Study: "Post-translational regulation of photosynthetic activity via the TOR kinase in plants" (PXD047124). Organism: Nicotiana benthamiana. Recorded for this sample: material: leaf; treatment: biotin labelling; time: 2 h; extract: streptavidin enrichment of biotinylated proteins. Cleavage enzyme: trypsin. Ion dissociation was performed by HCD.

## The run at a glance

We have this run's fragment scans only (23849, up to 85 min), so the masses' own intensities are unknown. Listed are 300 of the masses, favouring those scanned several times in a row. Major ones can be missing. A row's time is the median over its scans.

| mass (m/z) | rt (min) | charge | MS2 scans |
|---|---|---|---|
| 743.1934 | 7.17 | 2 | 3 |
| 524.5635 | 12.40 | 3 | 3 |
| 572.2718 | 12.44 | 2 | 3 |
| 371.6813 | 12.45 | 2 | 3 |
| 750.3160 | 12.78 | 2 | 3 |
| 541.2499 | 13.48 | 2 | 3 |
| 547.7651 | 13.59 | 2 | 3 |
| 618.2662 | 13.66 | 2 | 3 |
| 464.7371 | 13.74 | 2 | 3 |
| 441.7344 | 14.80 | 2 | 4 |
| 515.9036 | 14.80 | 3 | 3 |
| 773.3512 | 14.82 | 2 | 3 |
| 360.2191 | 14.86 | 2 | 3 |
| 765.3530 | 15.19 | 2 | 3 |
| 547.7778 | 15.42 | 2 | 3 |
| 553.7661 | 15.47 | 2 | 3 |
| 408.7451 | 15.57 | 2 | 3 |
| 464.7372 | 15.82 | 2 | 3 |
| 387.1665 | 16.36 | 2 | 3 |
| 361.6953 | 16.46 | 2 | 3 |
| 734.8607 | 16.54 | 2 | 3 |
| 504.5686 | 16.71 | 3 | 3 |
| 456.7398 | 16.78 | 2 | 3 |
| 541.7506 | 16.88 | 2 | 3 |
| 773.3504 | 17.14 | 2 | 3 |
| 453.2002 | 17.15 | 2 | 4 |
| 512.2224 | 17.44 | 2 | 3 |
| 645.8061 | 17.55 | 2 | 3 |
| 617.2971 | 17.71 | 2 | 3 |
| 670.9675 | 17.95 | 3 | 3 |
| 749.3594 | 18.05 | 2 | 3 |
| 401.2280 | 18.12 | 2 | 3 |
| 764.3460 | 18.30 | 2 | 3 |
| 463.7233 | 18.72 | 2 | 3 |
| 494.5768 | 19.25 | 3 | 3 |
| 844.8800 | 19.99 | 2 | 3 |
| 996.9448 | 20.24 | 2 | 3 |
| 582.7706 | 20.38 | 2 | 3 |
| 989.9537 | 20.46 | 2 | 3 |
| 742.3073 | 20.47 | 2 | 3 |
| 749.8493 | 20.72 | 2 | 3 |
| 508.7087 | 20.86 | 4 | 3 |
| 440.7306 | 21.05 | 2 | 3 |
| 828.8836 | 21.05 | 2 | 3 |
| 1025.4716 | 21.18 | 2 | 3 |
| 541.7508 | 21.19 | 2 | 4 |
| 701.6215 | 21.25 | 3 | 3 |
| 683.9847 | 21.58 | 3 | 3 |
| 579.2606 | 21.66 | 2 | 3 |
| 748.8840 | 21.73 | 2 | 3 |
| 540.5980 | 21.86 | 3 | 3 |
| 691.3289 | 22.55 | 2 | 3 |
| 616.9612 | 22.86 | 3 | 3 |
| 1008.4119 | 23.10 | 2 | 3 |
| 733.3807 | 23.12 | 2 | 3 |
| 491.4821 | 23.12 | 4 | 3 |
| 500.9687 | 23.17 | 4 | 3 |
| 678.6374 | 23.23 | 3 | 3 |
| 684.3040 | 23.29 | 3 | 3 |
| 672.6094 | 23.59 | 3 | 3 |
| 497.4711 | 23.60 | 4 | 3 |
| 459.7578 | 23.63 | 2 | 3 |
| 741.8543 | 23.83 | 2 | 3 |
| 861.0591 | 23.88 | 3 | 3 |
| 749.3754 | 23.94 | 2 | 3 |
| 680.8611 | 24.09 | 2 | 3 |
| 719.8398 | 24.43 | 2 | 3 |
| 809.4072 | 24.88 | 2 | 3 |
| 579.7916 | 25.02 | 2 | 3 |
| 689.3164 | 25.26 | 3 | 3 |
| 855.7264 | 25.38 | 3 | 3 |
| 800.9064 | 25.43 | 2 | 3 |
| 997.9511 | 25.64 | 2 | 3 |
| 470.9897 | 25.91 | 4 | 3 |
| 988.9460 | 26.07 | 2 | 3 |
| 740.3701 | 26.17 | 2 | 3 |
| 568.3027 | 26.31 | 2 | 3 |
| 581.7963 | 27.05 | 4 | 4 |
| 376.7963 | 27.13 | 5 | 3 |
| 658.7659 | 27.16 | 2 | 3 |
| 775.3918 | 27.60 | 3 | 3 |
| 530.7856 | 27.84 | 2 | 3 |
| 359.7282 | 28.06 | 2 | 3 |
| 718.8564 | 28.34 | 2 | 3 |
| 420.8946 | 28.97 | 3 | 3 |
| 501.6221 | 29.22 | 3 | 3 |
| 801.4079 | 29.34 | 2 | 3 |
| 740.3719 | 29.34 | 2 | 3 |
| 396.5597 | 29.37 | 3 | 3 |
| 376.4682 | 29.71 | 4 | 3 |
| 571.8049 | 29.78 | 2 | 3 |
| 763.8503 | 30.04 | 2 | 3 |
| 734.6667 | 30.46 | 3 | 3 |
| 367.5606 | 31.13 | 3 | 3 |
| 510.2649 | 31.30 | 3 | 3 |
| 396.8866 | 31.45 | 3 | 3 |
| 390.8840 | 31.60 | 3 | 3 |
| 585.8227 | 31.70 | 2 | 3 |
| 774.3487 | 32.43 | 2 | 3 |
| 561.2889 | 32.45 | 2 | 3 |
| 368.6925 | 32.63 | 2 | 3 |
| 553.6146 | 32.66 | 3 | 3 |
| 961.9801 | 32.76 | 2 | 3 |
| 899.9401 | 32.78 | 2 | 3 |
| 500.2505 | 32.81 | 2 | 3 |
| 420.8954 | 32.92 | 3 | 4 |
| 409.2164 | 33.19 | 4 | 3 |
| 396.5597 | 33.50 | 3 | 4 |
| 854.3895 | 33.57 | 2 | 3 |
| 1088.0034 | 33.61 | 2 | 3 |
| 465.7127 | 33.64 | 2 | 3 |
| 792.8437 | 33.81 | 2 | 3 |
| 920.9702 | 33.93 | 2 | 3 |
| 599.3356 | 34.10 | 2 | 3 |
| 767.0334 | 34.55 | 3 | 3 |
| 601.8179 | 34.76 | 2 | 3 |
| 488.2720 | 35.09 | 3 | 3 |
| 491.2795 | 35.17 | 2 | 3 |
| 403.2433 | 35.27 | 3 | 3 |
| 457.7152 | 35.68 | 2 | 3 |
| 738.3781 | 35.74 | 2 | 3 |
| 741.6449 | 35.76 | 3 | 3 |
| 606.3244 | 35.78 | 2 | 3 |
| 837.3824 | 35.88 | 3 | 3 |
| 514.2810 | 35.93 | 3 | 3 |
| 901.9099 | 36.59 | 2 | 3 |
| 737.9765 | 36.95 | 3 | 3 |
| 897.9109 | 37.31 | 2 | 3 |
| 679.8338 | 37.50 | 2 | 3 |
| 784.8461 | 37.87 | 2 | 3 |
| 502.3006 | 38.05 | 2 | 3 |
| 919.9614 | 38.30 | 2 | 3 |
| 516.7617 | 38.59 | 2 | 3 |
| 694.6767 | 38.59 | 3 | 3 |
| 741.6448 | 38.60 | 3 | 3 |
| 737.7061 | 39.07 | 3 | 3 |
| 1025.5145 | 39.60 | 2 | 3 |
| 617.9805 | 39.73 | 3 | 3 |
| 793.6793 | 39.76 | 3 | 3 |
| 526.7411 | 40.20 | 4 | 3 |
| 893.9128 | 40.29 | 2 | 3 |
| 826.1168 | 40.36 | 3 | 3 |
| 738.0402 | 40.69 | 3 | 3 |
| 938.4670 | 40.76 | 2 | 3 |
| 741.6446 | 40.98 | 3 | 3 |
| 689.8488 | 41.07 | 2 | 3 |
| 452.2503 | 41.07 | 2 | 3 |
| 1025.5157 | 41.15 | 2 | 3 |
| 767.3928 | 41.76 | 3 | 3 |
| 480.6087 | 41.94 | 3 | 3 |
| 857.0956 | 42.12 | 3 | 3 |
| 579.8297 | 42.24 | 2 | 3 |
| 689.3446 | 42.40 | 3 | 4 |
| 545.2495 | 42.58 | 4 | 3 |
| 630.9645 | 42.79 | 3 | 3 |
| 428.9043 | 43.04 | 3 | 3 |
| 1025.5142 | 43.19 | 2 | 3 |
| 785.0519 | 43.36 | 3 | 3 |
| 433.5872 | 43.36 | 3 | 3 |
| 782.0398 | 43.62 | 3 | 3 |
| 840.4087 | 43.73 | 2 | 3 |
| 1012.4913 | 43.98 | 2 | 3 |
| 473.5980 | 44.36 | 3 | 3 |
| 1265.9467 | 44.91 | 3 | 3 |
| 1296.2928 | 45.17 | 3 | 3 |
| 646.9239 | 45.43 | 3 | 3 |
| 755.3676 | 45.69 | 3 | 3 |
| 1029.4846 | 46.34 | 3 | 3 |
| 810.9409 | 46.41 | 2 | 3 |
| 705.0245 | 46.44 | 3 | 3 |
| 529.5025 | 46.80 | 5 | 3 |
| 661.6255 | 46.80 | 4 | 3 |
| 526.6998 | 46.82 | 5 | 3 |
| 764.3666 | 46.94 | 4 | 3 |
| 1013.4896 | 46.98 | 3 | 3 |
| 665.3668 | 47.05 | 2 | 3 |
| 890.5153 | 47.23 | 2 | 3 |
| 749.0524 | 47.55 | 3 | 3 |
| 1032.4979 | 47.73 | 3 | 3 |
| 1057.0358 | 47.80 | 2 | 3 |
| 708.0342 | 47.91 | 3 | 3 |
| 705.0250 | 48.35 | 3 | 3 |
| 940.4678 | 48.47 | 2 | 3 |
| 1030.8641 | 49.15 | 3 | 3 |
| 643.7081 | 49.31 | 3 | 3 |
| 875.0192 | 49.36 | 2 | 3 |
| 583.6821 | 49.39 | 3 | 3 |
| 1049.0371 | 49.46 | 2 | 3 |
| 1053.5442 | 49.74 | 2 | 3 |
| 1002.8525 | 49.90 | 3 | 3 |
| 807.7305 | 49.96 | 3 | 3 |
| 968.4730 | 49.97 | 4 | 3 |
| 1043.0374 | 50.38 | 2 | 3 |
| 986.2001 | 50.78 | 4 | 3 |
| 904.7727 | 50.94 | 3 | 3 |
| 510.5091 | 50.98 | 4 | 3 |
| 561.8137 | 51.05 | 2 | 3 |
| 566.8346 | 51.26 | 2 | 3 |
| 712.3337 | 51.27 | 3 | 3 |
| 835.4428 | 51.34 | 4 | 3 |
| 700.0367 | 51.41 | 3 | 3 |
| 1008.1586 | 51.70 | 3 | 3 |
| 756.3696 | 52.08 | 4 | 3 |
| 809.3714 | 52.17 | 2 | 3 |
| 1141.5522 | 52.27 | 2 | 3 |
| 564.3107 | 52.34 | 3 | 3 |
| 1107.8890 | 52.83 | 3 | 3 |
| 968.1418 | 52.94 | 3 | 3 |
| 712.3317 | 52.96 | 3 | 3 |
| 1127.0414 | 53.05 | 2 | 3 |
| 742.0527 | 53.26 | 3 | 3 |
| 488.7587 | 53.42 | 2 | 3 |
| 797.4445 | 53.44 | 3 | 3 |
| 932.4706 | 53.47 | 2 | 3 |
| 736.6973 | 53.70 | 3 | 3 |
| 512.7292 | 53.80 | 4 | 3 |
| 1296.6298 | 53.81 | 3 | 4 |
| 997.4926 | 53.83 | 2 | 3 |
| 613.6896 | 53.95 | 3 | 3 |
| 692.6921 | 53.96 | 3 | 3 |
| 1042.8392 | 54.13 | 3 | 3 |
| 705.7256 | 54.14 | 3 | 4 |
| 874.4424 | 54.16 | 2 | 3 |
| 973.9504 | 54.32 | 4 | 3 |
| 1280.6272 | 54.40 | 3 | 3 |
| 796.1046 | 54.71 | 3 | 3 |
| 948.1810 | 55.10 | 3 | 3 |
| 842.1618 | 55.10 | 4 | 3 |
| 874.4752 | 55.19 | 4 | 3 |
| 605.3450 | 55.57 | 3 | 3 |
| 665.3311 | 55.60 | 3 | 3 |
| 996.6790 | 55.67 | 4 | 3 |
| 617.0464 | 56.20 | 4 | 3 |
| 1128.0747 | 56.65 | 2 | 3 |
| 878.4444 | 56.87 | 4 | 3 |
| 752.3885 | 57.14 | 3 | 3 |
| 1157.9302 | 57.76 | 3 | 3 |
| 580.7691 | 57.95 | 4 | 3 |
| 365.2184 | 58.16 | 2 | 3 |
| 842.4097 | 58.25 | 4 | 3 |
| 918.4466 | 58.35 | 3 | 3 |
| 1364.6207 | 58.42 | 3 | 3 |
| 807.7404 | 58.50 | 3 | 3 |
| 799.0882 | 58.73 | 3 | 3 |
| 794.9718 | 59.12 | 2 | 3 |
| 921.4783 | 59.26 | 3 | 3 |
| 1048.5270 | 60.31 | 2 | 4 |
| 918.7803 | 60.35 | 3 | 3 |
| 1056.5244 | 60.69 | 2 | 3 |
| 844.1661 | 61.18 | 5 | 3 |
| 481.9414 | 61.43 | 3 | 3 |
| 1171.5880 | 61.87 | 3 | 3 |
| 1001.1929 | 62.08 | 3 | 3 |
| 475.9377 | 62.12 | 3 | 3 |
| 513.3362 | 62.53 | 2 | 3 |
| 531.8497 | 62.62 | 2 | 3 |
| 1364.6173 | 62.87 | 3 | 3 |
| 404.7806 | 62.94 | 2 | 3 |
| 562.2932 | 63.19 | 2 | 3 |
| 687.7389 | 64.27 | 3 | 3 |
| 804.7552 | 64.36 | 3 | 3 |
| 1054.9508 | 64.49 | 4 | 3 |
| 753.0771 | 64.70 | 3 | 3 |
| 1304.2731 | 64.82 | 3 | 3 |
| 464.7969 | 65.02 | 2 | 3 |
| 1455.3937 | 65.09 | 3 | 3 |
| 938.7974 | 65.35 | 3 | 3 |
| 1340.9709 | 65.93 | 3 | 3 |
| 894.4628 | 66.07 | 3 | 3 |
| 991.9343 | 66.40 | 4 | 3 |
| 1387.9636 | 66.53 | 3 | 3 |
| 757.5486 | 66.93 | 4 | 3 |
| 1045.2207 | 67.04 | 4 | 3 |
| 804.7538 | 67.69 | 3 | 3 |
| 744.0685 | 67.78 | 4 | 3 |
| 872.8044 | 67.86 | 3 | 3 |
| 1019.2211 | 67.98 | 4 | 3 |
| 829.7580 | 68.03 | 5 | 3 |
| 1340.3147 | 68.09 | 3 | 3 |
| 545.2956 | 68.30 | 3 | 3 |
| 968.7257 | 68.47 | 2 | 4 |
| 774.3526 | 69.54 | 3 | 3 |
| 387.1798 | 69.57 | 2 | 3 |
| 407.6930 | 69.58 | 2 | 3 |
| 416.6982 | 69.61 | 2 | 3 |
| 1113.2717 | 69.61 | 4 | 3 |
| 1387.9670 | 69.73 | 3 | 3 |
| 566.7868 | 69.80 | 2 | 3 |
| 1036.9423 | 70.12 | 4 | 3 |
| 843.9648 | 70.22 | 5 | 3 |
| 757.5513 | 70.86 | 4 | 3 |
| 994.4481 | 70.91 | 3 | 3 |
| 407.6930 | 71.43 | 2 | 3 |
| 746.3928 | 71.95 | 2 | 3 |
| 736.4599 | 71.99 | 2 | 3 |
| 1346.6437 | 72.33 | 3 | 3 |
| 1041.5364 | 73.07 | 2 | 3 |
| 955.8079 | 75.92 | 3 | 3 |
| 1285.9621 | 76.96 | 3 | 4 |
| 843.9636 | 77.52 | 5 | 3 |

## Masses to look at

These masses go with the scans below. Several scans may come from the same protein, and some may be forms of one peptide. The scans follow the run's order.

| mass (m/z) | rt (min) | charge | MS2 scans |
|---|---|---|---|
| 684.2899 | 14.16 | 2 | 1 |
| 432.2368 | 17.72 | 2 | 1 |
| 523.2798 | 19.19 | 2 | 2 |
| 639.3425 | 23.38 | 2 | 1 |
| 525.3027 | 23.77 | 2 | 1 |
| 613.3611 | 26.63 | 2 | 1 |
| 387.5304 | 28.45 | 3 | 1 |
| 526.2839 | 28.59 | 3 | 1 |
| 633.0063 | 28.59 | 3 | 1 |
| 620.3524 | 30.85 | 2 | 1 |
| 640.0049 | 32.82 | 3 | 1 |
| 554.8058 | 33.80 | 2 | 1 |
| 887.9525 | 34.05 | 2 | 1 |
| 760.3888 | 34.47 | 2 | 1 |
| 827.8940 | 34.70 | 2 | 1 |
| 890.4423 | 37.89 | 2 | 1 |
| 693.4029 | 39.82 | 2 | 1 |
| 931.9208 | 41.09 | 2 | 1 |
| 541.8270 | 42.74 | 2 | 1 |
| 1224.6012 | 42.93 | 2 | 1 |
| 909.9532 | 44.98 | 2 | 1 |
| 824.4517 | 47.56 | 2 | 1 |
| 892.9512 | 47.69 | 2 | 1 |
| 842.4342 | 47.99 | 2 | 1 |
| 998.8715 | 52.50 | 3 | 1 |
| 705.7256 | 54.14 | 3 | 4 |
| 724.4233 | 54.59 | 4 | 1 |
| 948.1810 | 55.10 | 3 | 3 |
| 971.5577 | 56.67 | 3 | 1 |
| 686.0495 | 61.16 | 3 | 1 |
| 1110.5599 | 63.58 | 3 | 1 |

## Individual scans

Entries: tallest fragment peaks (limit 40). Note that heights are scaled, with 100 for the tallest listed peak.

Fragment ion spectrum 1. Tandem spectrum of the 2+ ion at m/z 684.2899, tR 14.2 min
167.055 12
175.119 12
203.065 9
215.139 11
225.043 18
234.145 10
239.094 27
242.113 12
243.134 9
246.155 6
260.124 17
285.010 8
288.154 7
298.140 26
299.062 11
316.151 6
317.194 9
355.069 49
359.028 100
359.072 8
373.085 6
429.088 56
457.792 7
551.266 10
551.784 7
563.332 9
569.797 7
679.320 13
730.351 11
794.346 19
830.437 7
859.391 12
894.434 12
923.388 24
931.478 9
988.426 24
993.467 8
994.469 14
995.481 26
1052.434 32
Interpreted peaks:
175.119,y1
246.155,y2
317.194,y3
551.266,y5
679.320,y6
794.346,y7
923.388,y8
1052.434,y9
203.065,b2
316.151,b3
730.351,y7-64
859.391,y8-64
298.140,b3-18
288.154,a3
Rank 1: DSIEEDQSM[Oxidation]AAR
How sure: 0.99
Other possibilities: none in contention
Protein: Villin-3-like (LOC104245759, A0A1U7YCN8, Nicotiana sylvestris)

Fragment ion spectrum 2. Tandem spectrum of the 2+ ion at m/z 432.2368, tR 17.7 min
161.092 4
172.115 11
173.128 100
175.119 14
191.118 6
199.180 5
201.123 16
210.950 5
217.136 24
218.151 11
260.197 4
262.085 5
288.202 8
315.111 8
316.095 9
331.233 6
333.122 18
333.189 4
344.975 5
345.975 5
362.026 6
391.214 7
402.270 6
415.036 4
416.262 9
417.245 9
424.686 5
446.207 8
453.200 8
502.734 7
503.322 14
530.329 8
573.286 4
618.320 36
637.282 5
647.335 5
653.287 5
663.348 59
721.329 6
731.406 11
Interpreted peaks:
218.151,y2
331.233,y3
402.270,y4
503.322,y5
663.348,y6
201.123,b2
173.128,a2
262.085,int. C[Carbamidomethyl]T
315.111,int. C[Carbamidomethyl]TA-18
333.122,int. C[Carbamidomethyl]TA
446.207,int. LC[Carbamidomethyl]TA
Rank 1: SLC[Carbamidomethyl]TAIAK
How sure: 0.99
Other possibilities: none in contention
Protein: Malate dehydrogenase (LOC104249082, A0A1U7YI28, Nicotiana sylvestris)

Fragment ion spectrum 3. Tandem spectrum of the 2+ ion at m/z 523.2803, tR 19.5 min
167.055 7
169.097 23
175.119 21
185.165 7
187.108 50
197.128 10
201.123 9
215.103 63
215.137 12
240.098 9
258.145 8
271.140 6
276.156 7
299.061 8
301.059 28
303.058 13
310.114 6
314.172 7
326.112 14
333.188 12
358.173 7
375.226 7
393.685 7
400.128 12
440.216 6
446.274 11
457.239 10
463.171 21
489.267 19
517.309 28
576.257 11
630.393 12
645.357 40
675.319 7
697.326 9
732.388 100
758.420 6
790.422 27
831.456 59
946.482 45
Interpreted peaks:
276.156,y2
375.226,y3
489.267,y4
645.357,y6
732.388,y7
831.456,y8
946.482,y9
215.103,b2
314.172,b3
258.145,y2-18
440.216,b5-18
187.108,a2
271.140,int. GVN
358.173,int. SGVN
Rank 1: VDVSGVNVEK
How sure: 0.99
Other possibilities: none in contention
Protein: a variant or close relative of 60S ribosomal protein L6-like isoform X1 (LOC104222608, A0A1U7WD54, Nicotiana sylvestris)
Apparently also in the isolation window: EQC[Carbamidomethyl]LALGTR [z=2] - y1 175.119, y3 333.188, y4 446.274, y5 517.309, y6 630.393, y7 790.422

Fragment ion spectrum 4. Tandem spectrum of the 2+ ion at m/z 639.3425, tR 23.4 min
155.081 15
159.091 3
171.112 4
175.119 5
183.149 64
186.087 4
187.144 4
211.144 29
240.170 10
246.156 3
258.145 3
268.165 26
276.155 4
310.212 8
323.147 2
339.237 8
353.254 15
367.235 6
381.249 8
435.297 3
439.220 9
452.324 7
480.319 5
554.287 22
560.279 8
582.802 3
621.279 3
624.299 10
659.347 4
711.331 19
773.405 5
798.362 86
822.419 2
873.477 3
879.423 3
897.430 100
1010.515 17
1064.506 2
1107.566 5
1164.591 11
Interpreted peaks:
276.155,y2
439.220,y3
624.299,y5
711.331,y6
798.362,y7
897.430,y8
1010.515,y9
1107.566,y10
554.287,y10^2+
1164.591,y11
582.802,y11^2+
171.112,b2
268.165,b3
381.249,b4
480.319,b5
258.145,y2-18
879.423,y8-18
240.170,a3
353.254,a4
452.324,a5
155.081,int. GP
183.149,int. PI-28
186.087,int. GQ
211.144,int. PI
310.212,int. PIV
367.235,int. GPIV
Rank 1: LGPIVSSGQYEK
How sure: 0.99
Other possibilities: none in contention
Protein: Betaine aldehyde dehydrogenase, chloroplastic-like isoform X1 (LOC104226418, A0A1U7WDI7, Nicotiana sylvestris)

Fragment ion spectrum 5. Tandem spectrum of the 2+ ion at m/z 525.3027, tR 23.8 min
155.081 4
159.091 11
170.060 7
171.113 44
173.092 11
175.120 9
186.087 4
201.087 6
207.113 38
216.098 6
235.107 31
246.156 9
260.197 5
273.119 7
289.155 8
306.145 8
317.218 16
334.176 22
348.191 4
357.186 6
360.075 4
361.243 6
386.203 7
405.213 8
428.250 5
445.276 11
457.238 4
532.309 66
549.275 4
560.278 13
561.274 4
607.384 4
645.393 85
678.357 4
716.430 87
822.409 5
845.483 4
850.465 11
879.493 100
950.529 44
Interpreted peaks:
260.197,y2
317.218,y3
445.276,y4
532.309,y5
645.393,y6
716.430,y7
879.493,y8
950.529,y9
171.113,b2
334.176,b3
405.213,b4
428.250,y4-17
186.087,int. QG
207.113,int. AY-28
216.098,int. SQ
235.107,int. AY
273.119,int. SQG
306.145,int. AYA
348.191,int. YAI
386.203,int. ISQG
Rank 1: VAYAISQGLK
How sure: 0.65
Other possibilities: VAYALSQGLK (confidence 0.30)
Protein: Triosephosphate isomerase, cytosolic (LOC104240174, A0A1U7XMH5, Nicotiana sylvestris)

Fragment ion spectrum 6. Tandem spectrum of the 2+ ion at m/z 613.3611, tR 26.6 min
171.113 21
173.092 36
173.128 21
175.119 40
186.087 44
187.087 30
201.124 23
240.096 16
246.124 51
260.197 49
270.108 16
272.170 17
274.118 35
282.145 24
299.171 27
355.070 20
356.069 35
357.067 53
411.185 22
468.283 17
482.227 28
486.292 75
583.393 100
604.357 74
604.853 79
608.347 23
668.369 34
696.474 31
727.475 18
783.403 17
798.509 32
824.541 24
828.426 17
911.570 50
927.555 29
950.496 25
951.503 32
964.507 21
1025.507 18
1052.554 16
Interpreted peaks:
260.197,y2
486.292,y4
727.475,y6
798.509,y7
927.555,y8
186.087,b2
299.171,b3
468.283,y4-18
282.145,b3-17
411.185,b4-17
482.227,b5-17
604.357,precursor-18^2+
604.853,precursor-17^2+
Rank 1: QGLEALKPELK
How sure: 0.99
Other possibilities: none in contention
Protein: a variant or close relative of Malate dehydrogenase (LOC104249082, A0A1U7YI28, Nicotiana sylvestris)

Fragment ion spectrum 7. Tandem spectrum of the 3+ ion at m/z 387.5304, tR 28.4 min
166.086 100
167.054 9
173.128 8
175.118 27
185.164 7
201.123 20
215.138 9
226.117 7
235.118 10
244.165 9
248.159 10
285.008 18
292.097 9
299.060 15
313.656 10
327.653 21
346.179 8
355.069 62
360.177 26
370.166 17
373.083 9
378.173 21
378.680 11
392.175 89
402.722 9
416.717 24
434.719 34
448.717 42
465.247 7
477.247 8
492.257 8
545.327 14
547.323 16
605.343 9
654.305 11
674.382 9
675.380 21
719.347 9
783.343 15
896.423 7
Interpreted peaks:
166.086,y1
292.097,b3
654.305,b6
327.653,b6^2+
783.343,b7
392.175,b7^2+
896.423,b8
448.717,b8^2+
719.347,b7-64
477.247,int. PHEL
492.257,int. KPHE
Rank 1: SGM[Oxidation]KPHELVF
How sure: 0.98
Other possibilities: none in contention
Protein: 60S ribosomal protein L6-like isoform X1 (LOC104222608, A0A1U7WD54, Nicotiana sylvestris)

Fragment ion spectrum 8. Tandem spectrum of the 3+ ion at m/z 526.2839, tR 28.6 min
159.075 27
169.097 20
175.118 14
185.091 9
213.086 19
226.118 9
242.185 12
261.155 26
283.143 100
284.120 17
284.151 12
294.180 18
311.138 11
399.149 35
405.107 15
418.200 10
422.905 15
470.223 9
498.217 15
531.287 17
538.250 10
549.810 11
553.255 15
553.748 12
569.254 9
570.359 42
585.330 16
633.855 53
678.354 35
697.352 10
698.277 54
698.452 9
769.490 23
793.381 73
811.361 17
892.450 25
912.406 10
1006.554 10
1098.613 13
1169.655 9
Interpreted peaks:
261.155,y2
570.359,y5
698.452,y6
769.490,y7
1098.613,y10
549.810,y10^2+
1169.655,y11
585.330,y11^2+
633.855,y12^2+
422.905,y12^3+
311.138,b2
283.143,a2
399.149,int. PADD
498.217,int. PADDV
569.254,int. PADDVA
Rank 1: FYPADDVAKPLVNK
How sure: 0.99
Other possibilities: none in contention
Protein: 60S ribosomal protein L6-like isoform X1 (LOC104222608, A0A1U7WD54, Nicotiana sylvestris)

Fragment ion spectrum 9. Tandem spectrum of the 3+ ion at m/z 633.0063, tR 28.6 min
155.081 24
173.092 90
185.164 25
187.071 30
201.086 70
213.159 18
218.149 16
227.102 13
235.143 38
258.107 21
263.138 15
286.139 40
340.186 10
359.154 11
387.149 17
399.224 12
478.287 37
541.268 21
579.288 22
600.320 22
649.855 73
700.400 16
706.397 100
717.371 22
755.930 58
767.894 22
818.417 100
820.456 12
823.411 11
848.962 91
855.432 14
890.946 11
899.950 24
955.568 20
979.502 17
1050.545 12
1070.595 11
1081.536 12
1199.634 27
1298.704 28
Interpreted peaks:
218.149,y2
700.400,y7
955.568,y9
478.287,y9^2+
1070.595,y10
1199.634,y11
600.320,y11^2+
1298.704,y12
649.855,y12^2+
706.397,y13^2+
755.930,y14^2+
820.456,y15^2+
848.962,y16^2+
201.086,b2
258.107,b3
387.149,b4
767.894,b15-17^2+
173.092,a2
359.154,a4
185.164,int. VI-28
187.071,int. EG
213.159,int. VI
286.139,int. GEV
399.224,int. GEVI
Rank 1: AEGEVIVEDVRPSIGQAK
How sure: 0.99
Other possibilities: none in contention
Protein: Coatomer subunit delta (LOC104231067, A0A1U7WQT8, Nicotiana sylvestris)

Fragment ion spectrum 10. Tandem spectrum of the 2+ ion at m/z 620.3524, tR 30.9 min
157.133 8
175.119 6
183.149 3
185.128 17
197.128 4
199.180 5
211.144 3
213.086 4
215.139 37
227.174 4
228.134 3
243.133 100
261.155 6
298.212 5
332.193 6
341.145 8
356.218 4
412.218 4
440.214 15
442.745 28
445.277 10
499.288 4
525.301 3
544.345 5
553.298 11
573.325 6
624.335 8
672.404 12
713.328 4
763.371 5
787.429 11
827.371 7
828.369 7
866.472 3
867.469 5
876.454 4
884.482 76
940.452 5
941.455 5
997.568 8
Interpreted peaks:
261.155,y2
332.193,y3
445.277,y4
544.345,y5
672.404,y7
787.429,y8
884.482,y9
442.745,y9^2+
997.568,y10
499.288,y10^2+
243.133,b2
356.218,b3
866.472,y9-18
215.139,a2
183.149,int. IP-28
211.144,int. IP
213.086,int. PD
228.134,int. GAV
341.145,int. PDGA
440.214,int. PDGAV
553.298,int. PDGAVI
Rank 1: LEIPDGAVIANK
How sure: 0.80
Other possibilities: LEIPDGAVLANK (confidence 0.15)
Protein: UTP--glucose-1-phosphate uridylyltransferase (LOC107821280, A0A1S4CQ62, Nicotiana tabacum)
Apparently also in the isolation window: IAILNANYM[Oxidation]AK [z=2] - b2 185.128, b3 298.212, y6 713.328, y7 827.371, y8 940.452

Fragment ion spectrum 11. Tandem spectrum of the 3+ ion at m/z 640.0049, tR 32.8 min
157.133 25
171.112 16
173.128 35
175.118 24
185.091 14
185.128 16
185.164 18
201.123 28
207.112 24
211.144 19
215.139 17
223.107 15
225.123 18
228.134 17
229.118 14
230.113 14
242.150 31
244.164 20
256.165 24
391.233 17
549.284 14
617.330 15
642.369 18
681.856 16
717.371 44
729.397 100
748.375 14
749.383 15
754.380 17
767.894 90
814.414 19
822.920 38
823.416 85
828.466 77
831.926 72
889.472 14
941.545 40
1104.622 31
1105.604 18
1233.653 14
Interpreted peaks:
244.164,y2
642.369,y5
729.397,y6
828.466,y7
941.545,y8
1104.622,y9
1233.653,y10
617.330,y10^2+
681.856,y11^2+
717.371,y12^2+
767.894,y13^2+
831.926,y14^2+
256.165,b3
822.920,y14-18^2+
823.416,y14-17^2+
157.133,int. AI-28
185.128,int. AI
230.113,int. QT
242.150,int. IQ
Rank 1: AAIQTAEEYLVSQNRPK
How sure: 0.99
Other possibilities: none in contention
Protein: Villin-3-like (LOC104245759, A0A1U7YCN8, Nicotiana sylvestris)

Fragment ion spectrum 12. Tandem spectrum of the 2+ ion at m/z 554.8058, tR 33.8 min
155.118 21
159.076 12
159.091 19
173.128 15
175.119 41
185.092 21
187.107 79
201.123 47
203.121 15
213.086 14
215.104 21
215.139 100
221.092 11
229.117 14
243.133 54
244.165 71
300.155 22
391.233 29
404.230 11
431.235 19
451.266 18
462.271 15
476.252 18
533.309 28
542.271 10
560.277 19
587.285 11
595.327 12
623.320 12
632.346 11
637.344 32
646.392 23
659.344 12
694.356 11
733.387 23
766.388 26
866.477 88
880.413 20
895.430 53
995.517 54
Interpreted peaks:
244.165,y2
391.233,y3
462.271,y4
533.309,y5
646.392,y6
866.477,y8
995.517,y9
243.133,b2
300.155,b3
215.139,a2
221.092,int. GY
Rank 1: IEGYLAAFPK
How sure: 0.99
Other possibilities: none in contention
Protein: Coatomer subunit delta (LOC104231067, A0A1U7WQT8, Nicotiana sylvestris)

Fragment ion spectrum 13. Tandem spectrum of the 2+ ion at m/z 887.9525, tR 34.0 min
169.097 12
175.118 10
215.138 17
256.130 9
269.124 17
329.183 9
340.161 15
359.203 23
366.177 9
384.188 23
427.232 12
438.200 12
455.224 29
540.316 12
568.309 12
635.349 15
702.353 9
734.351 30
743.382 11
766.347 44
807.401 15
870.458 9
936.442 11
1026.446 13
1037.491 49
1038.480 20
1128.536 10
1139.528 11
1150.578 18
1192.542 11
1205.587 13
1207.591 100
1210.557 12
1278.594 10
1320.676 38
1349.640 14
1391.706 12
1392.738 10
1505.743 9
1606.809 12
Interpreted peaks:
175.118,y1
359.203,y3
635.349,y5
807.401,y7
936.442,y8
1037.491,y9
1150.578,y10
1207.591,y11
1320.676,y12
1391.706,y13
1505.743,y14
1606.809,y15
169.097,b2
384.188,b4
455.224,b5
568.309,b6
366.177,b4-18
438.200,b5-17
427.232,a5
540.316,a6
215.138,int. IT
Rank 1: APTNAIGITEGDYLPSR
How sure: 0.99
Other possibilities: none in contention
Protein: Phosphoinositide phosphatase SAC9 isoform X1 (LOC107809253, A0AC58TMR0, Nicotiana tabacum)

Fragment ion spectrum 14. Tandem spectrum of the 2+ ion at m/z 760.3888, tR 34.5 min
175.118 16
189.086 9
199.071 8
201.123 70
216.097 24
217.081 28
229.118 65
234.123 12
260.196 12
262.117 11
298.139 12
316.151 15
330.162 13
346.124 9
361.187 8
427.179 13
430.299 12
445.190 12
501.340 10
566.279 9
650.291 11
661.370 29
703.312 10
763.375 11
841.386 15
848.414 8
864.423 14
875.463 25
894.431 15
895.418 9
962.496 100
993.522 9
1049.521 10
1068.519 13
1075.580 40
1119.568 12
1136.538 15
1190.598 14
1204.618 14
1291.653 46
Interpreted peaks:
260.196,y2
430.299,y4
501.340,y5
661.370,y6
875.463,y8
962.496,y9
1075.580,y10
1204.618,y11
1291.653,y12
229.118,b2
316.151,b3
445.190,b4
298.139,b3-18
427.179,b4-18
841.386,b8-18
201.123,a2
189.086,int. ES-28
199.071,int. ES-18
217.081,int. ES
346.124,int. ESE
Rank 1: VESELSDVC[Carbamidomethyl]AGILK
How sure: 0.99
Other possibilities: none in contention
Protein: 14-3-3-like protein D (O49996, Nicotiana tabacum)

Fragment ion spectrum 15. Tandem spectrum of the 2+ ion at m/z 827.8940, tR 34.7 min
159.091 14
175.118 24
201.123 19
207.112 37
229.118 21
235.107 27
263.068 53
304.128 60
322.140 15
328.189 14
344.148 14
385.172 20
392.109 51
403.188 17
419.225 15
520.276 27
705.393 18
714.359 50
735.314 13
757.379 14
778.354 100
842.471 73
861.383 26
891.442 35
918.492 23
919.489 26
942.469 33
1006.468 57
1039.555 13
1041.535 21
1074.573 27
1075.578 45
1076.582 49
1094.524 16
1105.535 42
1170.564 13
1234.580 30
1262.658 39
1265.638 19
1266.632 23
Interpreted peaks:
778.354,y7
891.442,y8
1006.468,y9
1105.535,y10
1234.580,y11
235.107,b2
322.140,b3
714.359,y7-64
942.469,y9-64
1041.535,y10-64
304.128,b3-18
207.112,a2
328.189,int. VEV
Rank 1: FSSVEVDLPAMM[Oxidation]GQK
How sure: 0.55
Other possibilities: FSSVEVDLPAM[Oxidation]MGQK (confidence 0.45)
Protein: Dihydrolipoyl dehydrogenase (LOC104240233, A0A1U7XQY7, Nicotiana sylvestris)
Apparently also in the isolation window: M[Oxidation]DEWGVDVALTGSQK [z=2] - b2 263.068, b3 392.109, y4 419.225, y5 520.276, y9 918.492, y11 1074.573

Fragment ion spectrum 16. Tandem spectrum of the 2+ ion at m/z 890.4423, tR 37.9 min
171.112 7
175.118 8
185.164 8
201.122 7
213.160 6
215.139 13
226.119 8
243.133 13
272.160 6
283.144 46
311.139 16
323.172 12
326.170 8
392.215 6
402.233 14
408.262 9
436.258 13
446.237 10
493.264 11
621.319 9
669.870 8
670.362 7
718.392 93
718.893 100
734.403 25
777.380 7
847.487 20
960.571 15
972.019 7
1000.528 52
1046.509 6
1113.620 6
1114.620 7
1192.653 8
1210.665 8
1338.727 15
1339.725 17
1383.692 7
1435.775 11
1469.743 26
Interpreted peaks:
392.215,y4
493.264,y5
621.319,y6
734.403,y7
847.487,y8
960.571,y9
1210.665,y11
1469.743,y14
311.139,b2
1192.653,y11-18
283.144,a2
Rank 1: FYSGDSYIILQTTSGK
How sure: 0.99
Other possibilities: none in contention
Protein: Villin-3-like (LOC104245759, A0A1U7YCN8, Nicotiana sylvestris)

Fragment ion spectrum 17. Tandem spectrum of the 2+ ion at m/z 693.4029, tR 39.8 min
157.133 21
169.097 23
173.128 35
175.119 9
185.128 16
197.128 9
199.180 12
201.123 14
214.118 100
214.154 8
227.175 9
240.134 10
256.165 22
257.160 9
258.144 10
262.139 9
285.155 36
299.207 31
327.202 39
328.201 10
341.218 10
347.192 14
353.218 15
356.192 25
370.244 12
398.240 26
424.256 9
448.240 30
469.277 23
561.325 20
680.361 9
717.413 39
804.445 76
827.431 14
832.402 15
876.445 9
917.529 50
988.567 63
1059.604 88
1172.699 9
Interpreted peaks:
347.192,y3
448.240,y4
561.325,y5
717.413,y7
804.445,y8
917.529,y9
988.567,y10
1059.604,y11
214.118,b3
327.202,b4
398.240,b5
469.277,b6
258.144,y2-18
299.207,a4
370.244,a5
157.133,int. AI-28
173.128,int. LS-28
185.128,int. AI
201.123,int. LS
256.165,int. AAI
Rank 1: AAAIAALSGVLTAEK
How sure: 0.99
Other possibilities: none in contention
Protein: Villin-3-like (LOC104245759, A0A1U7YCN8, Nicotiana sylvestris)

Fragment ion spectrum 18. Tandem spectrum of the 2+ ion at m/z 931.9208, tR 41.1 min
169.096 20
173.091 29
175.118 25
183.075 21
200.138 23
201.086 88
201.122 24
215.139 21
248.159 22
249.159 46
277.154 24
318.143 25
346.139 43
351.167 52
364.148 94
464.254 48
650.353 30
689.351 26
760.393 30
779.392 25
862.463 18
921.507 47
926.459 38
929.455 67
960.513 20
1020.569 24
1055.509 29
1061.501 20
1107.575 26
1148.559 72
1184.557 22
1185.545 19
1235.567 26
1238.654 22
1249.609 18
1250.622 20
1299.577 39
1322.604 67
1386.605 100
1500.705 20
Interpreted peaks:
351.167,y3
464.254,y4
650.353,y6
779.392,y7
926.459,y8
1055.509,y9
1184.557,y10
1299.577,y11
1386.605,y12
201.086,b2
364.148,b3
862.463,y8-64
1235.567,y11-64
1322.604,y12-64
183.075,b2-18
346.139,b3-18
173.091,a2
201.122,int. LS
249.159,int. YL-28
277.154,int. YL
Rank 1: EAYLSDEEFESVLGM[Oxidation]K
How sure: 0.99
Other possibilities: none in contention
Protein: Villin-3-like (LOC104245759, A0A1U7YCN8, Nicotiana sylvestris)

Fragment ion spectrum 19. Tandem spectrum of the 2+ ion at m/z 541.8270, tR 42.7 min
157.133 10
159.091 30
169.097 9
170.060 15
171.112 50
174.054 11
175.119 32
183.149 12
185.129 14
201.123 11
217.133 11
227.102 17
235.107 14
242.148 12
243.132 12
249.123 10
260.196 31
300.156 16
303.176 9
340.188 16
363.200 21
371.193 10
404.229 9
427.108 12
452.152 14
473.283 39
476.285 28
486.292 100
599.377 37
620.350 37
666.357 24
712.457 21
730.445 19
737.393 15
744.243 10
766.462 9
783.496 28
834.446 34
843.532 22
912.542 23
Interpreted peaks:
260.196,y2
486.292,y4
599.377,y5
712.457,y6
783.496,y7
912.542,y8
171.112,b2
300.156,b3
371.193,b4
340.188,int. LPE
Rank 1: GLEALLPELK
How sure: 0.99
Other possibilities: none in contention
Protein: Malate dehydrogenase (LOC104249082, A0A1U7YI28, Nicotiana sylvestris)

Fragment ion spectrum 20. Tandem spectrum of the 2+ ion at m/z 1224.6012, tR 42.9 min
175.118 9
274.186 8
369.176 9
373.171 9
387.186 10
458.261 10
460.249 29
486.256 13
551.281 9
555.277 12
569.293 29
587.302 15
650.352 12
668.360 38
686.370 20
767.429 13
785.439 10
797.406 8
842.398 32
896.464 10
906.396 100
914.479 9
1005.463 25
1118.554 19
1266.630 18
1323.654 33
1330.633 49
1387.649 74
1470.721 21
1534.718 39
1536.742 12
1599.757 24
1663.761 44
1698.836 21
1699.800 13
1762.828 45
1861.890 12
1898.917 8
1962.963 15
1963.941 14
Interpreted peaks:
175.118,y1
274.186,y2
460.249,y4
906.396,y8
1005.463,y9
1387.649,y13
1534.718,y14
1663.761,y15
1762.828,y16
1861.890,y17
387.186,b4
486.256,b5
587.302,b6
686.370,b7
785.439,b8
914.479,b9
842.398,y8-64
1266.630,y12-64
1323.654,y13-64
1470.721,y14-64
1599.757,y15-64
1698.836,y16-64
369.176,b4-18
569.293,b6-18
668.360,b7-18
767.429,b8-18
896.464,b9-18
458.261,a5
373.171,int. GSEV
Rank 1: LGSEVTVVEFGPDIVPSM[Oxidation]DGEVR
How sure: 0.99
Other possibilities: none in contention
Protein: Dihydrolipoyl dehydrogenase (LOC104240233, A0A1U7XQY7, Nicotiana sylvestris)

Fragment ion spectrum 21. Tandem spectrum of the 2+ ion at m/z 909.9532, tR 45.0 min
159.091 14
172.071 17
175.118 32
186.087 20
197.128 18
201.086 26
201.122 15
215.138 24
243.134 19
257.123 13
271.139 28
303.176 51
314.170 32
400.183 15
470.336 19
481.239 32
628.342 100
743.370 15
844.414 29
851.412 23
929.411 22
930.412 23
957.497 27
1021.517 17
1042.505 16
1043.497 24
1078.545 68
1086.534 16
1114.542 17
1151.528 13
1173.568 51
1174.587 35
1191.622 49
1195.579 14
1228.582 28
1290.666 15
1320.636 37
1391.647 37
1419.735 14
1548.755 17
Interpreted peaks:
175.118,y1
303.176,y2
628.342,y5
743.370,y6
844.414,y7
957.497,y8
1086.534,y9
1173.568,y10
1320.636,y11
243.134,b2
314.170,b3
481.239,b5-18
215.138,a2
186.087,int. AN
257.123,int. ANA
Rank 1: ELANAFSELTDPLDQR
How sure: 0.90
Other possibilities: none in contention

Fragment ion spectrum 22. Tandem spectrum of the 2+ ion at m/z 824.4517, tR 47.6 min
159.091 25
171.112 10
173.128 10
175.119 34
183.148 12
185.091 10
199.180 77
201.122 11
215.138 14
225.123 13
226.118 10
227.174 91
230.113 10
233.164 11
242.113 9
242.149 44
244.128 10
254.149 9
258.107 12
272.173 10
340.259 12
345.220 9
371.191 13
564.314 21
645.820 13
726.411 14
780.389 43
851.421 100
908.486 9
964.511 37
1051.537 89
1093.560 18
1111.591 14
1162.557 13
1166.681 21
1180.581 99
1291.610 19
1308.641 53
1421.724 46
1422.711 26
Interpreted peaks:
175.119,y1
564.314,y4
780.389,y6
851.421,y7
964.511,y8
1051.537,y9
1180.581,y10
1308.641,y11
1421.724,y12
227.174,b2
340.259,b3
1291.610,y11-17
645.820,y11-18^2+
199.180,a2
173.128,int. SI-28
201.122,int. SI
230.113,int. QE-28
242.149,int. LQ
258.107,int. QE
371.191,int. LQE
Rank 1: LILQESIASEFLER
How sure: 0.99
Other possibilities: none in contention
Protein: Betaine aldehyde dehydrogenase, chloroplastic-like isoform X1 (LOC104226418, A0A1U7WDI7, Nicotiana sylvestris)

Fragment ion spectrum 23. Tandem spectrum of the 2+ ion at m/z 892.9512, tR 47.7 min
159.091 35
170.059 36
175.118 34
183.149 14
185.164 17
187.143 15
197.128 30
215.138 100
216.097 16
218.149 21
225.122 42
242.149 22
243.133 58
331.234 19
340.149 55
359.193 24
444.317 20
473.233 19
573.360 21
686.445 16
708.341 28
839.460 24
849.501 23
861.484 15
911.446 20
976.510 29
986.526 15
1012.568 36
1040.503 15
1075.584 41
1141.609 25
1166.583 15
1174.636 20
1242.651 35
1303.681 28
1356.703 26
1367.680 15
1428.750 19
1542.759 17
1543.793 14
Interpreted peaks:
218.149,y2
331.234,y3
444.317,y4
573.360,y5
686.445,y6
849.501,y7
1012.568,y8
1141.609,y9
1242.651,y10
1356.703,y11
1542.759,y13
243.133,b2
225.122,b2-18
340.149,b3-18
215.138,a2
216.097,int. NT
Rank 1: ELDANTEYYLELLAK
How sure: 0.99
Other possibilities: none in contention
Protein: ATP-dependent Clp protease proteolytic subunit (LOC104211829, A0A1U7UYL2, Nicotiana sylvestris)

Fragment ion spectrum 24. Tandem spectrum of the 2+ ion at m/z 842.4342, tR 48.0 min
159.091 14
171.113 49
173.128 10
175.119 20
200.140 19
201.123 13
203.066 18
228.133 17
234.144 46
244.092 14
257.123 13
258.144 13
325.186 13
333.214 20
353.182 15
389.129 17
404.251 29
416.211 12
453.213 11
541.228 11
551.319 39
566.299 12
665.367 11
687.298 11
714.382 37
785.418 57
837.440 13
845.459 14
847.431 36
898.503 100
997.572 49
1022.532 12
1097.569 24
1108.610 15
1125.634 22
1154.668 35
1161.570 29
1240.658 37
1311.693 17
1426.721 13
Interpreted peaks:
234.144,y2
333.214,y3
404.251,y4
551.319,y5
714.382,y6
785.418,y7
898.503,y8
997.572,y9
1125.634,y10
1240.658,y11
1311.693,y12
1426.721,y13
171.113,b2
258.144,b3
687.298,b7
1108.610,y10-17
541.228,b6-18
173.128,int. LS-28
200.140,int. QV-28
201.123,int. LS
203.066,int. SD
228.133,int. QV
244.092,int. DQ
389.129,int. SDAD
453.213,int. AYFA
Rank 1: GLSDADQVLAYFAVSK
How sure: 0.75
Other possibilities: none in contention

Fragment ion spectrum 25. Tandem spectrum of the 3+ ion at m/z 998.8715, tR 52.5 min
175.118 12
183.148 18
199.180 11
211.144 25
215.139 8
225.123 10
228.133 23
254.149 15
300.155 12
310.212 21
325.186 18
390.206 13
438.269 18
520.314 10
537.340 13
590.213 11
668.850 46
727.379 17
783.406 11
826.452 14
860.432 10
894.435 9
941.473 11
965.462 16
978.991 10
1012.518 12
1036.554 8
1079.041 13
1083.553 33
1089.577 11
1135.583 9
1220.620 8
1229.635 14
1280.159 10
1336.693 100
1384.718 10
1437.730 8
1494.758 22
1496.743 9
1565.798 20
Interpreted peaks:
175.118,y1
390.206,y3
727.379,y6
826.452,y7
941.473,y8
1012.518,y9
1083.553,y10
1336.693,y13
668.850,y13^2+
1437.730,y14
1494.758,y15
1565.798,y16
783.406,y16^2+
978.991,y19^2+
1079.041,y21^2+
1135.583,y22^2+
1229.635,y24^2+
228.133,b2
325.186,b3
438.269,b4
537.340,b5
1220.620,y24-18^2+
520.314,b5-17
183.148,int. PL-28
211.144,int. PL
215.139,int. TL
254.149,int. PGV
300.155,int. DIA
310.212,int. PLV
Rank 1: LNPLVSTLSLYDIAGTPGVAADVSHINTR
How sure: 0.99
Other possibilities: none in contention
Protein: Malate dehydrogenase (LOC104249082, A0A1U7YI28, Nicotiana sylvestris)

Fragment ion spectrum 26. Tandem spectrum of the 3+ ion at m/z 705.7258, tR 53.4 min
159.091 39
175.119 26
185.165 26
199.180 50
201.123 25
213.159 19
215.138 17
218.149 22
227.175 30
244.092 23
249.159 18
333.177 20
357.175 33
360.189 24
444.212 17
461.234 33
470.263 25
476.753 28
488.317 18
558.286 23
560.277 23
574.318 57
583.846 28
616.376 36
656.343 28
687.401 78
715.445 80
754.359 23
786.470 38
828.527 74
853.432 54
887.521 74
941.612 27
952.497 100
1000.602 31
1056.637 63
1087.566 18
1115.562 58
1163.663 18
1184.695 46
Interpreted peaks:
218.149,y2
333.177,y3
461.234,y4
574.318,y5
687.401,y6
786.470,y7
887.521,y8
1000.602,y9
1163.663,y10
754.359,b6
853.432,b7
952.497,b8
476.753,b8^2+
1115.562,b9
558.286,b9^2+
201.123,y2-17
444.212,y4-17
656.343,b11-18^2+
1087.566,a9
185.165,int. VL-28
199.180,int. LL-28
213.159,int. VL
215.138,int. LT
227.175,int. LL
244.092,int. QD
357.175,int. LQD
470.263,int. LLQD
159.091,imm. W
Rank 1: WAQRPDVVYLTVLLQDAK
How sure: 0.75
Other possibilities: none in contention

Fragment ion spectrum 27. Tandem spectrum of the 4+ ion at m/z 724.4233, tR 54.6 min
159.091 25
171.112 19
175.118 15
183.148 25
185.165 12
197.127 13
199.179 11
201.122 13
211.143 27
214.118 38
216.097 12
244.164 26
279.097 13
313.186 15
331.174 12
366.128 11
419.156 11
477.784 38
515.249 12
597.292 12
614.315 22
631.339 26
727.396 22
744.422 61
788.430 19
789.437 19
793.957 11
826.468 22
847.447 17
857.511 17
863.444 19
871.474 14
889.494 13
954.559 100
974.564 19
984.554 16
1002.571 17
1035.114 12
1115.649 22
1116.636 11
Interpreted peaks:
244.164,y2
631.339,y6
744.422,y7
857.511,y8
954.559,y9
477.784,y9^2+
1035.114,y21^2+
214.118,b2
313.186,b3
515.249,b5
614.315,b6
727.396,b7
826.468,b8
597.292,b6-17
171.112,int. GI
183.148,int. LP-28
197.127,int. VP
201.122,int. LS
211.143,int. LP
216.097,int. SQ
Rank 1: VNVSDVIVPVVGGHAGITILPLLSQATPK
How sure: 0.90
Other possibilities: none in contention
Protein: Malate dehydrogenase (LOC104249082, A0A1U7YI28, Nicotiana sylvestris)

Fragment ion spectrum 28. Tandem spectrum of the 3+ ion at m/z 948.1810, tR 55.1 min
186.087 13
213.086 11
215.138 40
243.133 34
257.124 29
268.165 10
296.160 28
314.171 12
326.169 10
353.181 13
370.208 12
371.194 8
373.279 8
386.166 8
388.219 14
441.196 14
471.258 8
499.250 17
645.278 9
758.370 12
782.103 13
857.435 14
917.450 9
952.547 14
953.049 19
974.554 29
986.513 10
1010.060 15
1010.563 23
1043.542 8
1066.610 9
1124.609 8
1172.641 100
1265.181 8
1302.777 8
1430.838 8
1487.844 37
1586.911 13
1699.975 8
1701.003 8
Interpreted peaks:
373.279,y3
974.554,y8
1487.844,y14
1586.911,y15
952.547,y18^2+
1010.060,y19^2+
1066.610,y20^2+
1172.641,y22^2+
1265.181,y24^2+
243.133,b2
314.171,b3
371.194,b4
499.250,b5
296.160,b3-18
353.181,b4-18
215.138,a2
471.258,a5
186.087,int. GQ
213.086,int. PD
257.124,int. AGQ
326.169,int. PDI
370.208,int. LAGQ
441.196,int. PDID
953.049,y18^2+ iso1
1010.563,y19^2+ iso1
Rank 1: ELAGQPDIDGFLVGGASLKPEFIDIIK
How sure: 0.99
Other possibilities: none in contention
Protein: Triosephosphate isomerase, cytosolic (LOC104240174, A0A1U7XMH5, Nicotiana sylvestris)

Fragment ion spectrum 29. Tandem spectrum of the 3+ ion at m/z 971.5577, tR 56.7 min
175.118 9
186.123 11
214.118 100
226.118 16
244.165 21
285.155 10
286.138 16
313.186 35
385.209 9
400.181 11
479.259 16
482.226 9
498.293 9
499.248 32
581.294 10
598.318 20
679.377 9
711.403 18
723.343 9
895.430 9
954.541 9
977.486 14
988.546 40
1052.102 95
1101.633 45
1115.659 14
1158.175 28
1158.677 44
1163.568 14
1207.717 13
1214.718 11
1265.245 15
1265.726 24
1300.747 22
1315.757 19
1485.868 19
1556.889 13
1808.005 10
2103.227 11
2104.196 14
Interpreted peaks:
244.165,y2
988.546,y9
1101.633,y10
1214.718,y11
1315.757,y12
1485.868,y14
1556.889,y15
1808.005,y18
2103.227,y21
1052.102,y21^2+
1158.175,y23^2+
1207.717,y24^2+
1265.245,y25^2+
1300.747,y26^2+
214.118,b2
313.186,b3
499.248,b5
598.318,b6
711.403,b7
482.226,b5-17
581.294,b6-17
954.541,b20-17^2+
186.123,a2
285.155,int. NVA
286.138,int. VAD
385.209,int. VADV
400.181,int. NVAD
1158.677,y23^2+ iso1
Rank 1: VNVADVIVPVVGGHAGITILPLFSQATPK
How sure: 0.99
Other possibilities: none in contention
Protein: a variant or close relative of Malate dehydrogenase (LOC104249082, A0A1U7YI28, Nicotiana sylvestris)

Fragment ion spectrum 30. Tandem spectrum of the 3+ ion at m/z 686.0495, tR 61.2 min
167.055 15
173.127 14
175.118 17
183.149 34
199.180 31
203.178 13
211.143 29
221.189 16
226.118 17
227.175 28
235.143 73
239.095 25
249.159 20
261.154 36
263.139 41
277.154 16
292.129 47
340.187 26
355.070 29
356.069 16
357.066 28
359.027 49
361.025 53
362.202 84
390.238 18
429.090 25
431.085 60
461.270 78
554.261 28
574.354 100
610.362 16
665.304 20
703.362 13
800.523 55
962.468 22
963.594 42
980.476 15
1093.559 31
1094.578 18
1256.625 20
Interpreted peaks:
261.154,y2
362.202,y3
461.270,y4
574.354,y5
800.523,y7
963.594,y8
263.139,b2
554.261,b4
980.476,b8
1093.559,b9
1256.625,b10
962.468,b8-18
235.143,a2
183.149,int. PI-28
199.180,int. LL-28
211.143,int. PI
226.118,int. QP
227.175,int. LL
249.159,int. LY-28
277.154,int. LY
292.129,int. YQ
340.187,int. PIE
390.238,int. LYL
703.362,int. PIESLY
Rank 1: YVYQPIESLYLLLVTNK
How sure: 0.99
Other possibilities: none in contention
Protein: Coatomer subunit delta (LOC104231067, A0A1U7WQT8, Nicotiana sylvestris)

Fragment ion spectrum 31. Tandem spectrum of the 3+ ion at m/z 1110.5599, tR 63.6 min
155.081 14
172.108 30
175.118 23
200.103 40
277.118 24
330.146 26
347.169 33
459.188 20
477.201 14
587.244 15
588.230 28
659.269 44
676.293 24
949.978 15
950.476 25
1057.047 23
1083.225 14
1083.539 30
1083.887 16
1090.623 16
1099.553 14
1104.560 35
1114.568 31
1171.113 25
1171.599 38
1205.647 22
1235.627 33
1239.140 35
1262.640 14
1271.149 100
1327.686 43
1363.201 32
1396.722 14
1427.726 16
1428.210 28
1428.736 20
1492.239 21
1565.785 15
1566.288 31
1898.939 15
Interpreted peaks:
175.118,y1
1090.623,y9
1205.647,y10
1898.939,y16
949.978,y16^2+
1057.047,y18^2+
1114.568,y19^2+
1171.113,y20^2+
1235.627,y21^2+
1271.149,y22^2+
1327.686,y23^2+
1363.201,y24^2+
1427.726,y25^2+
1492.239,y26^2+
1565.785,y27^2+
200.103,b2
347.169,b3
676.293,b6
1239.140,y22-64^2+
1262.640,y22-17^2+
330.146,b3-17
459.188,b4-17
587.244,b5-18
588.230,b5-17
659.269,b6-17
172.108,a2
1104.560,precursor-18^3+
277.118,int. FE
477.201,int. AFEE
950.476,y16^2+ iso1
1566.288,y27^2+ iso1
Rank 1: QAFEEAIAELDTLGEESYKDSTLIM[Oxidation]QLLR
How sure: 0.90
Other possibilities: none in contention
Protein: 14-3-3-like protein D (O49996, Nicotiana tabacum)

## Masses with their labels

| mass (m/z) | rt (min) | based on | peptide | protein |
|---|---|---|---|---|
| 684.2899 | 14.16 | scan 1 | DSIEEDQSM[Oxidation]AAR | Villin-3-like (A0A1U7YCN8) |
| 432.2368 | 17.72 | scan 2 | SLC[Carbamidomethyl]TAIAK | Malate dehydrogenase (A0A1U7YI28) |
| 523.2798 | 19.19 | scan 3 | VDVSGVNVEK | a variant or close relative of 60S ribosomal protein L6-like isoform X1 (A0A1U7WD54) |
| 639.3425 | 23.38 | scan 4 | LGPIVSSGQYEK | Betaine aldehyde dehydrogenase, chloroplastic-like isoform X1 (A0A1U7WDI7) |
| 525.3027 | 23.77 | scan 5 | VAYAISQGLK (I or L uncertain) | Triosephosphate isomerase, cytosolic (A0A1U7XMH5) |
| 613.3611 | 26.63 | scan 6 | QGLEALKPELK | a variant or close relative of Malate dehydrogenase (A0A1U7YI28) |
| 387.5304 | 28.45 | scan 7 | SGM[Oxidation]KPHELVF | 60S ribosomal protein L6-like isoform X1 (A0A1U7WD54) |
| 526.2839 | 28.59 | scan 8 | FYPADDVAKPLVNK | 60S ribosomal protein L6-like isoform X1 (A0A1U7WD54) |
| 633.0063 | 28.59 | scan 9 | AEGEVIVEDVRPSIGQAK | Coatomer subunit delta (A0A1U7WQT8) |
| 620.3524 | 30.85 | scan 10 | LEIPDGAVIANK (I or L uncertain) | UTP--glucose-1-phosphate uridylyltransferase (A0A1S4CQ62) |
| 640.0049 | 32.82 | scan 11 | AAIQTAEEYLVSQNRPK | Villin-3-like (A0A1U7YCN8) |
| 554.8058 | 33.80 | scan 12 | IEGYLAAFPK | Coatomer subunit delta (A0A1U7WQT8) |
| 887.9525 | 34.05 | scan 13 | APTNAIGITEGDYLPSR | Phosphoinositide phosphatase SAC9 isoform X1 (A0AC58TMR0) |
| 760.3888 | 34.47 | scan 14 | VESELSDVC[Carbamidomethyl]AGILK | 14-3-3-like protein D (O49996) |
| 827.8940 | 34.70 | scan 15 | FSSVEVDLPAMM[Oxidation]GQK (site uncertain) | Dihydrolipoyl dehydrogenase (A0A1U7XQY7) |
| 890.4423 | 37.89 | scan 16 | FYSGDSYIILQTTSGK | Villin-3-like (A0A1U7YCN8) |
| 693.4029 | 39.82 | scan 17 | AAAIAALSGVLTAEK | Villin-3-like (A0A1U7YCN8) |
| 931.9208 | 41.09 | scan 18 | EAYLSDEEFESVLGM[Oxidation]K | Villin-3-like (A0A1U7YCN8) |
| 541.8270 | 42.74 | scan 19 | GLEALLPELK | Malate dehydrogenase (A0A1U7YI28) |
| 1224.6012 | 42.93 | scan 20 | LGSEVTVVEFGPDIVPSM[Oxidation]DGEVR | Dihydrolipoyl dehydrogenase (A0A1U7XQY7) |
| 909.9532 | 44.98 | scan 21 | ELANAFSELTDPLDQR | - |
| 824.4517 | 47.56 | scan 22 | LILQESIASEFLER | Betaine aldehyde dehydrogenase, chloroplastic-like isoform X1 (A0A1U7WDI7) |
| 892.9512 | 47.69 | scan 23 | ELDANTEYYLELLAK | ATP-dependent Clp protease proteolytic subunit (A0A1U7UYL2) |
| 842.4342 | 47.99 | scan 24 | GLSDADQVLAYFAVSK (uncertain) | - |
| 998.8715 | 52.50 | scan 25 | LNPLVSTLSLYDIAGTPGVAADVSHINTR | Malate dehydrogenase (A0A1U7YI28) |
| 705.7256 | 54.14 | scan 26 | WAQRPDVVYLTVLLQDAK (uncertain) | - |
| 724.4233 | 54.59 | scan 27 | VNVSDVIVPVVGGHAGITILPLLSQATPK | Malate dehydrogenase (A0A1U7YI28) |
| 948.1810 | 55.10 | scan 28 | ELAGQPDIDGFLVGGASLKPEFIDIIK | Triosephosphate isomerase, cytosolic (A0A1U7XMH5) |
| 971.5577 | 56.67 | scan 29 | VNVADVIVPVVGGHAGITILPLFSQATPK | a variant or close relative of Malate dehydrogenase (A0A1U7YI28) |
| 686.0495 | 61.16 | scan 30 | YVYQPIESLYLLLVTNK | Coatomer subunit delta (A0A1U7WQT8) |
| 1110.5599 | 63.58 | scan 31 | QAFEEAIAELDTLGEESYKDSTLIM[Oxidation]QLLR | 14-3-3-like protein D (O49996) |

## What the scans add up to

- Scans 1, 11, 16, 17 and 18: 5 peptides of Villin-3-like (LOC104245759, A0A1U7YCN8, Nicotiana sylvestris). These scans cover residues 42-57, 304-320, 443-454, 793-807 and 913-928 of its 950 residues.
- Scans 2, 6, 19, 25, 27 and 29: 6 peptides of Malate dehydrogenase (LOC104249082, A0A1U7YI28, Nicotiana sylvestris) or of its close relatives.
- Scans 3, 7 and 8: 3 peptides of 60S ribosomal protein L6-like isoform X1 (LOC104222608, A0A1U7WD54, Nicotiana sylvestris) or of its close relatives.
- Scans 4 and 22: 2 peptides of Betaine aldehyde dehydrogenase, chloroplastic-like isoform X1 (LOC104226418, A0A1U7WDI7, Nicotiana sylvestris). These scans cover residues 301-314 and 334-345 of its 504 residues.
- Scans 5 and 28: 2 peptides of Triosephosphate isomerase, cytosolic (LOC104240174, A0A1U7XMH5, Nicotiana sylvestris). These scans cover residues 114-123 and 220-246 of its 254 residues.
- Scans 9, 12 and 30: 3 peptides of Coatomer subunit delta (LOC104231067, A0A1U7WQT8, Nicotiana sylvestris). These scans cover residues 29-38, 56-72 and 263-280 of its 530 residues.
- Scans 14 and 31: 2 peptides of 14-3-3-like protein D (O49996, Nicotiana tabacum). These scans cover residues 96-109 and 204-232 of its 249 residues.
- Scans 15 and 20: 2 peptides of Dihydrolipoyl dehydrogenase (LOC104240233, A0A1U7XQY7, Nicotiana sylvestris). These scans cover residues 111-125 and 233-255 of its 504 residues.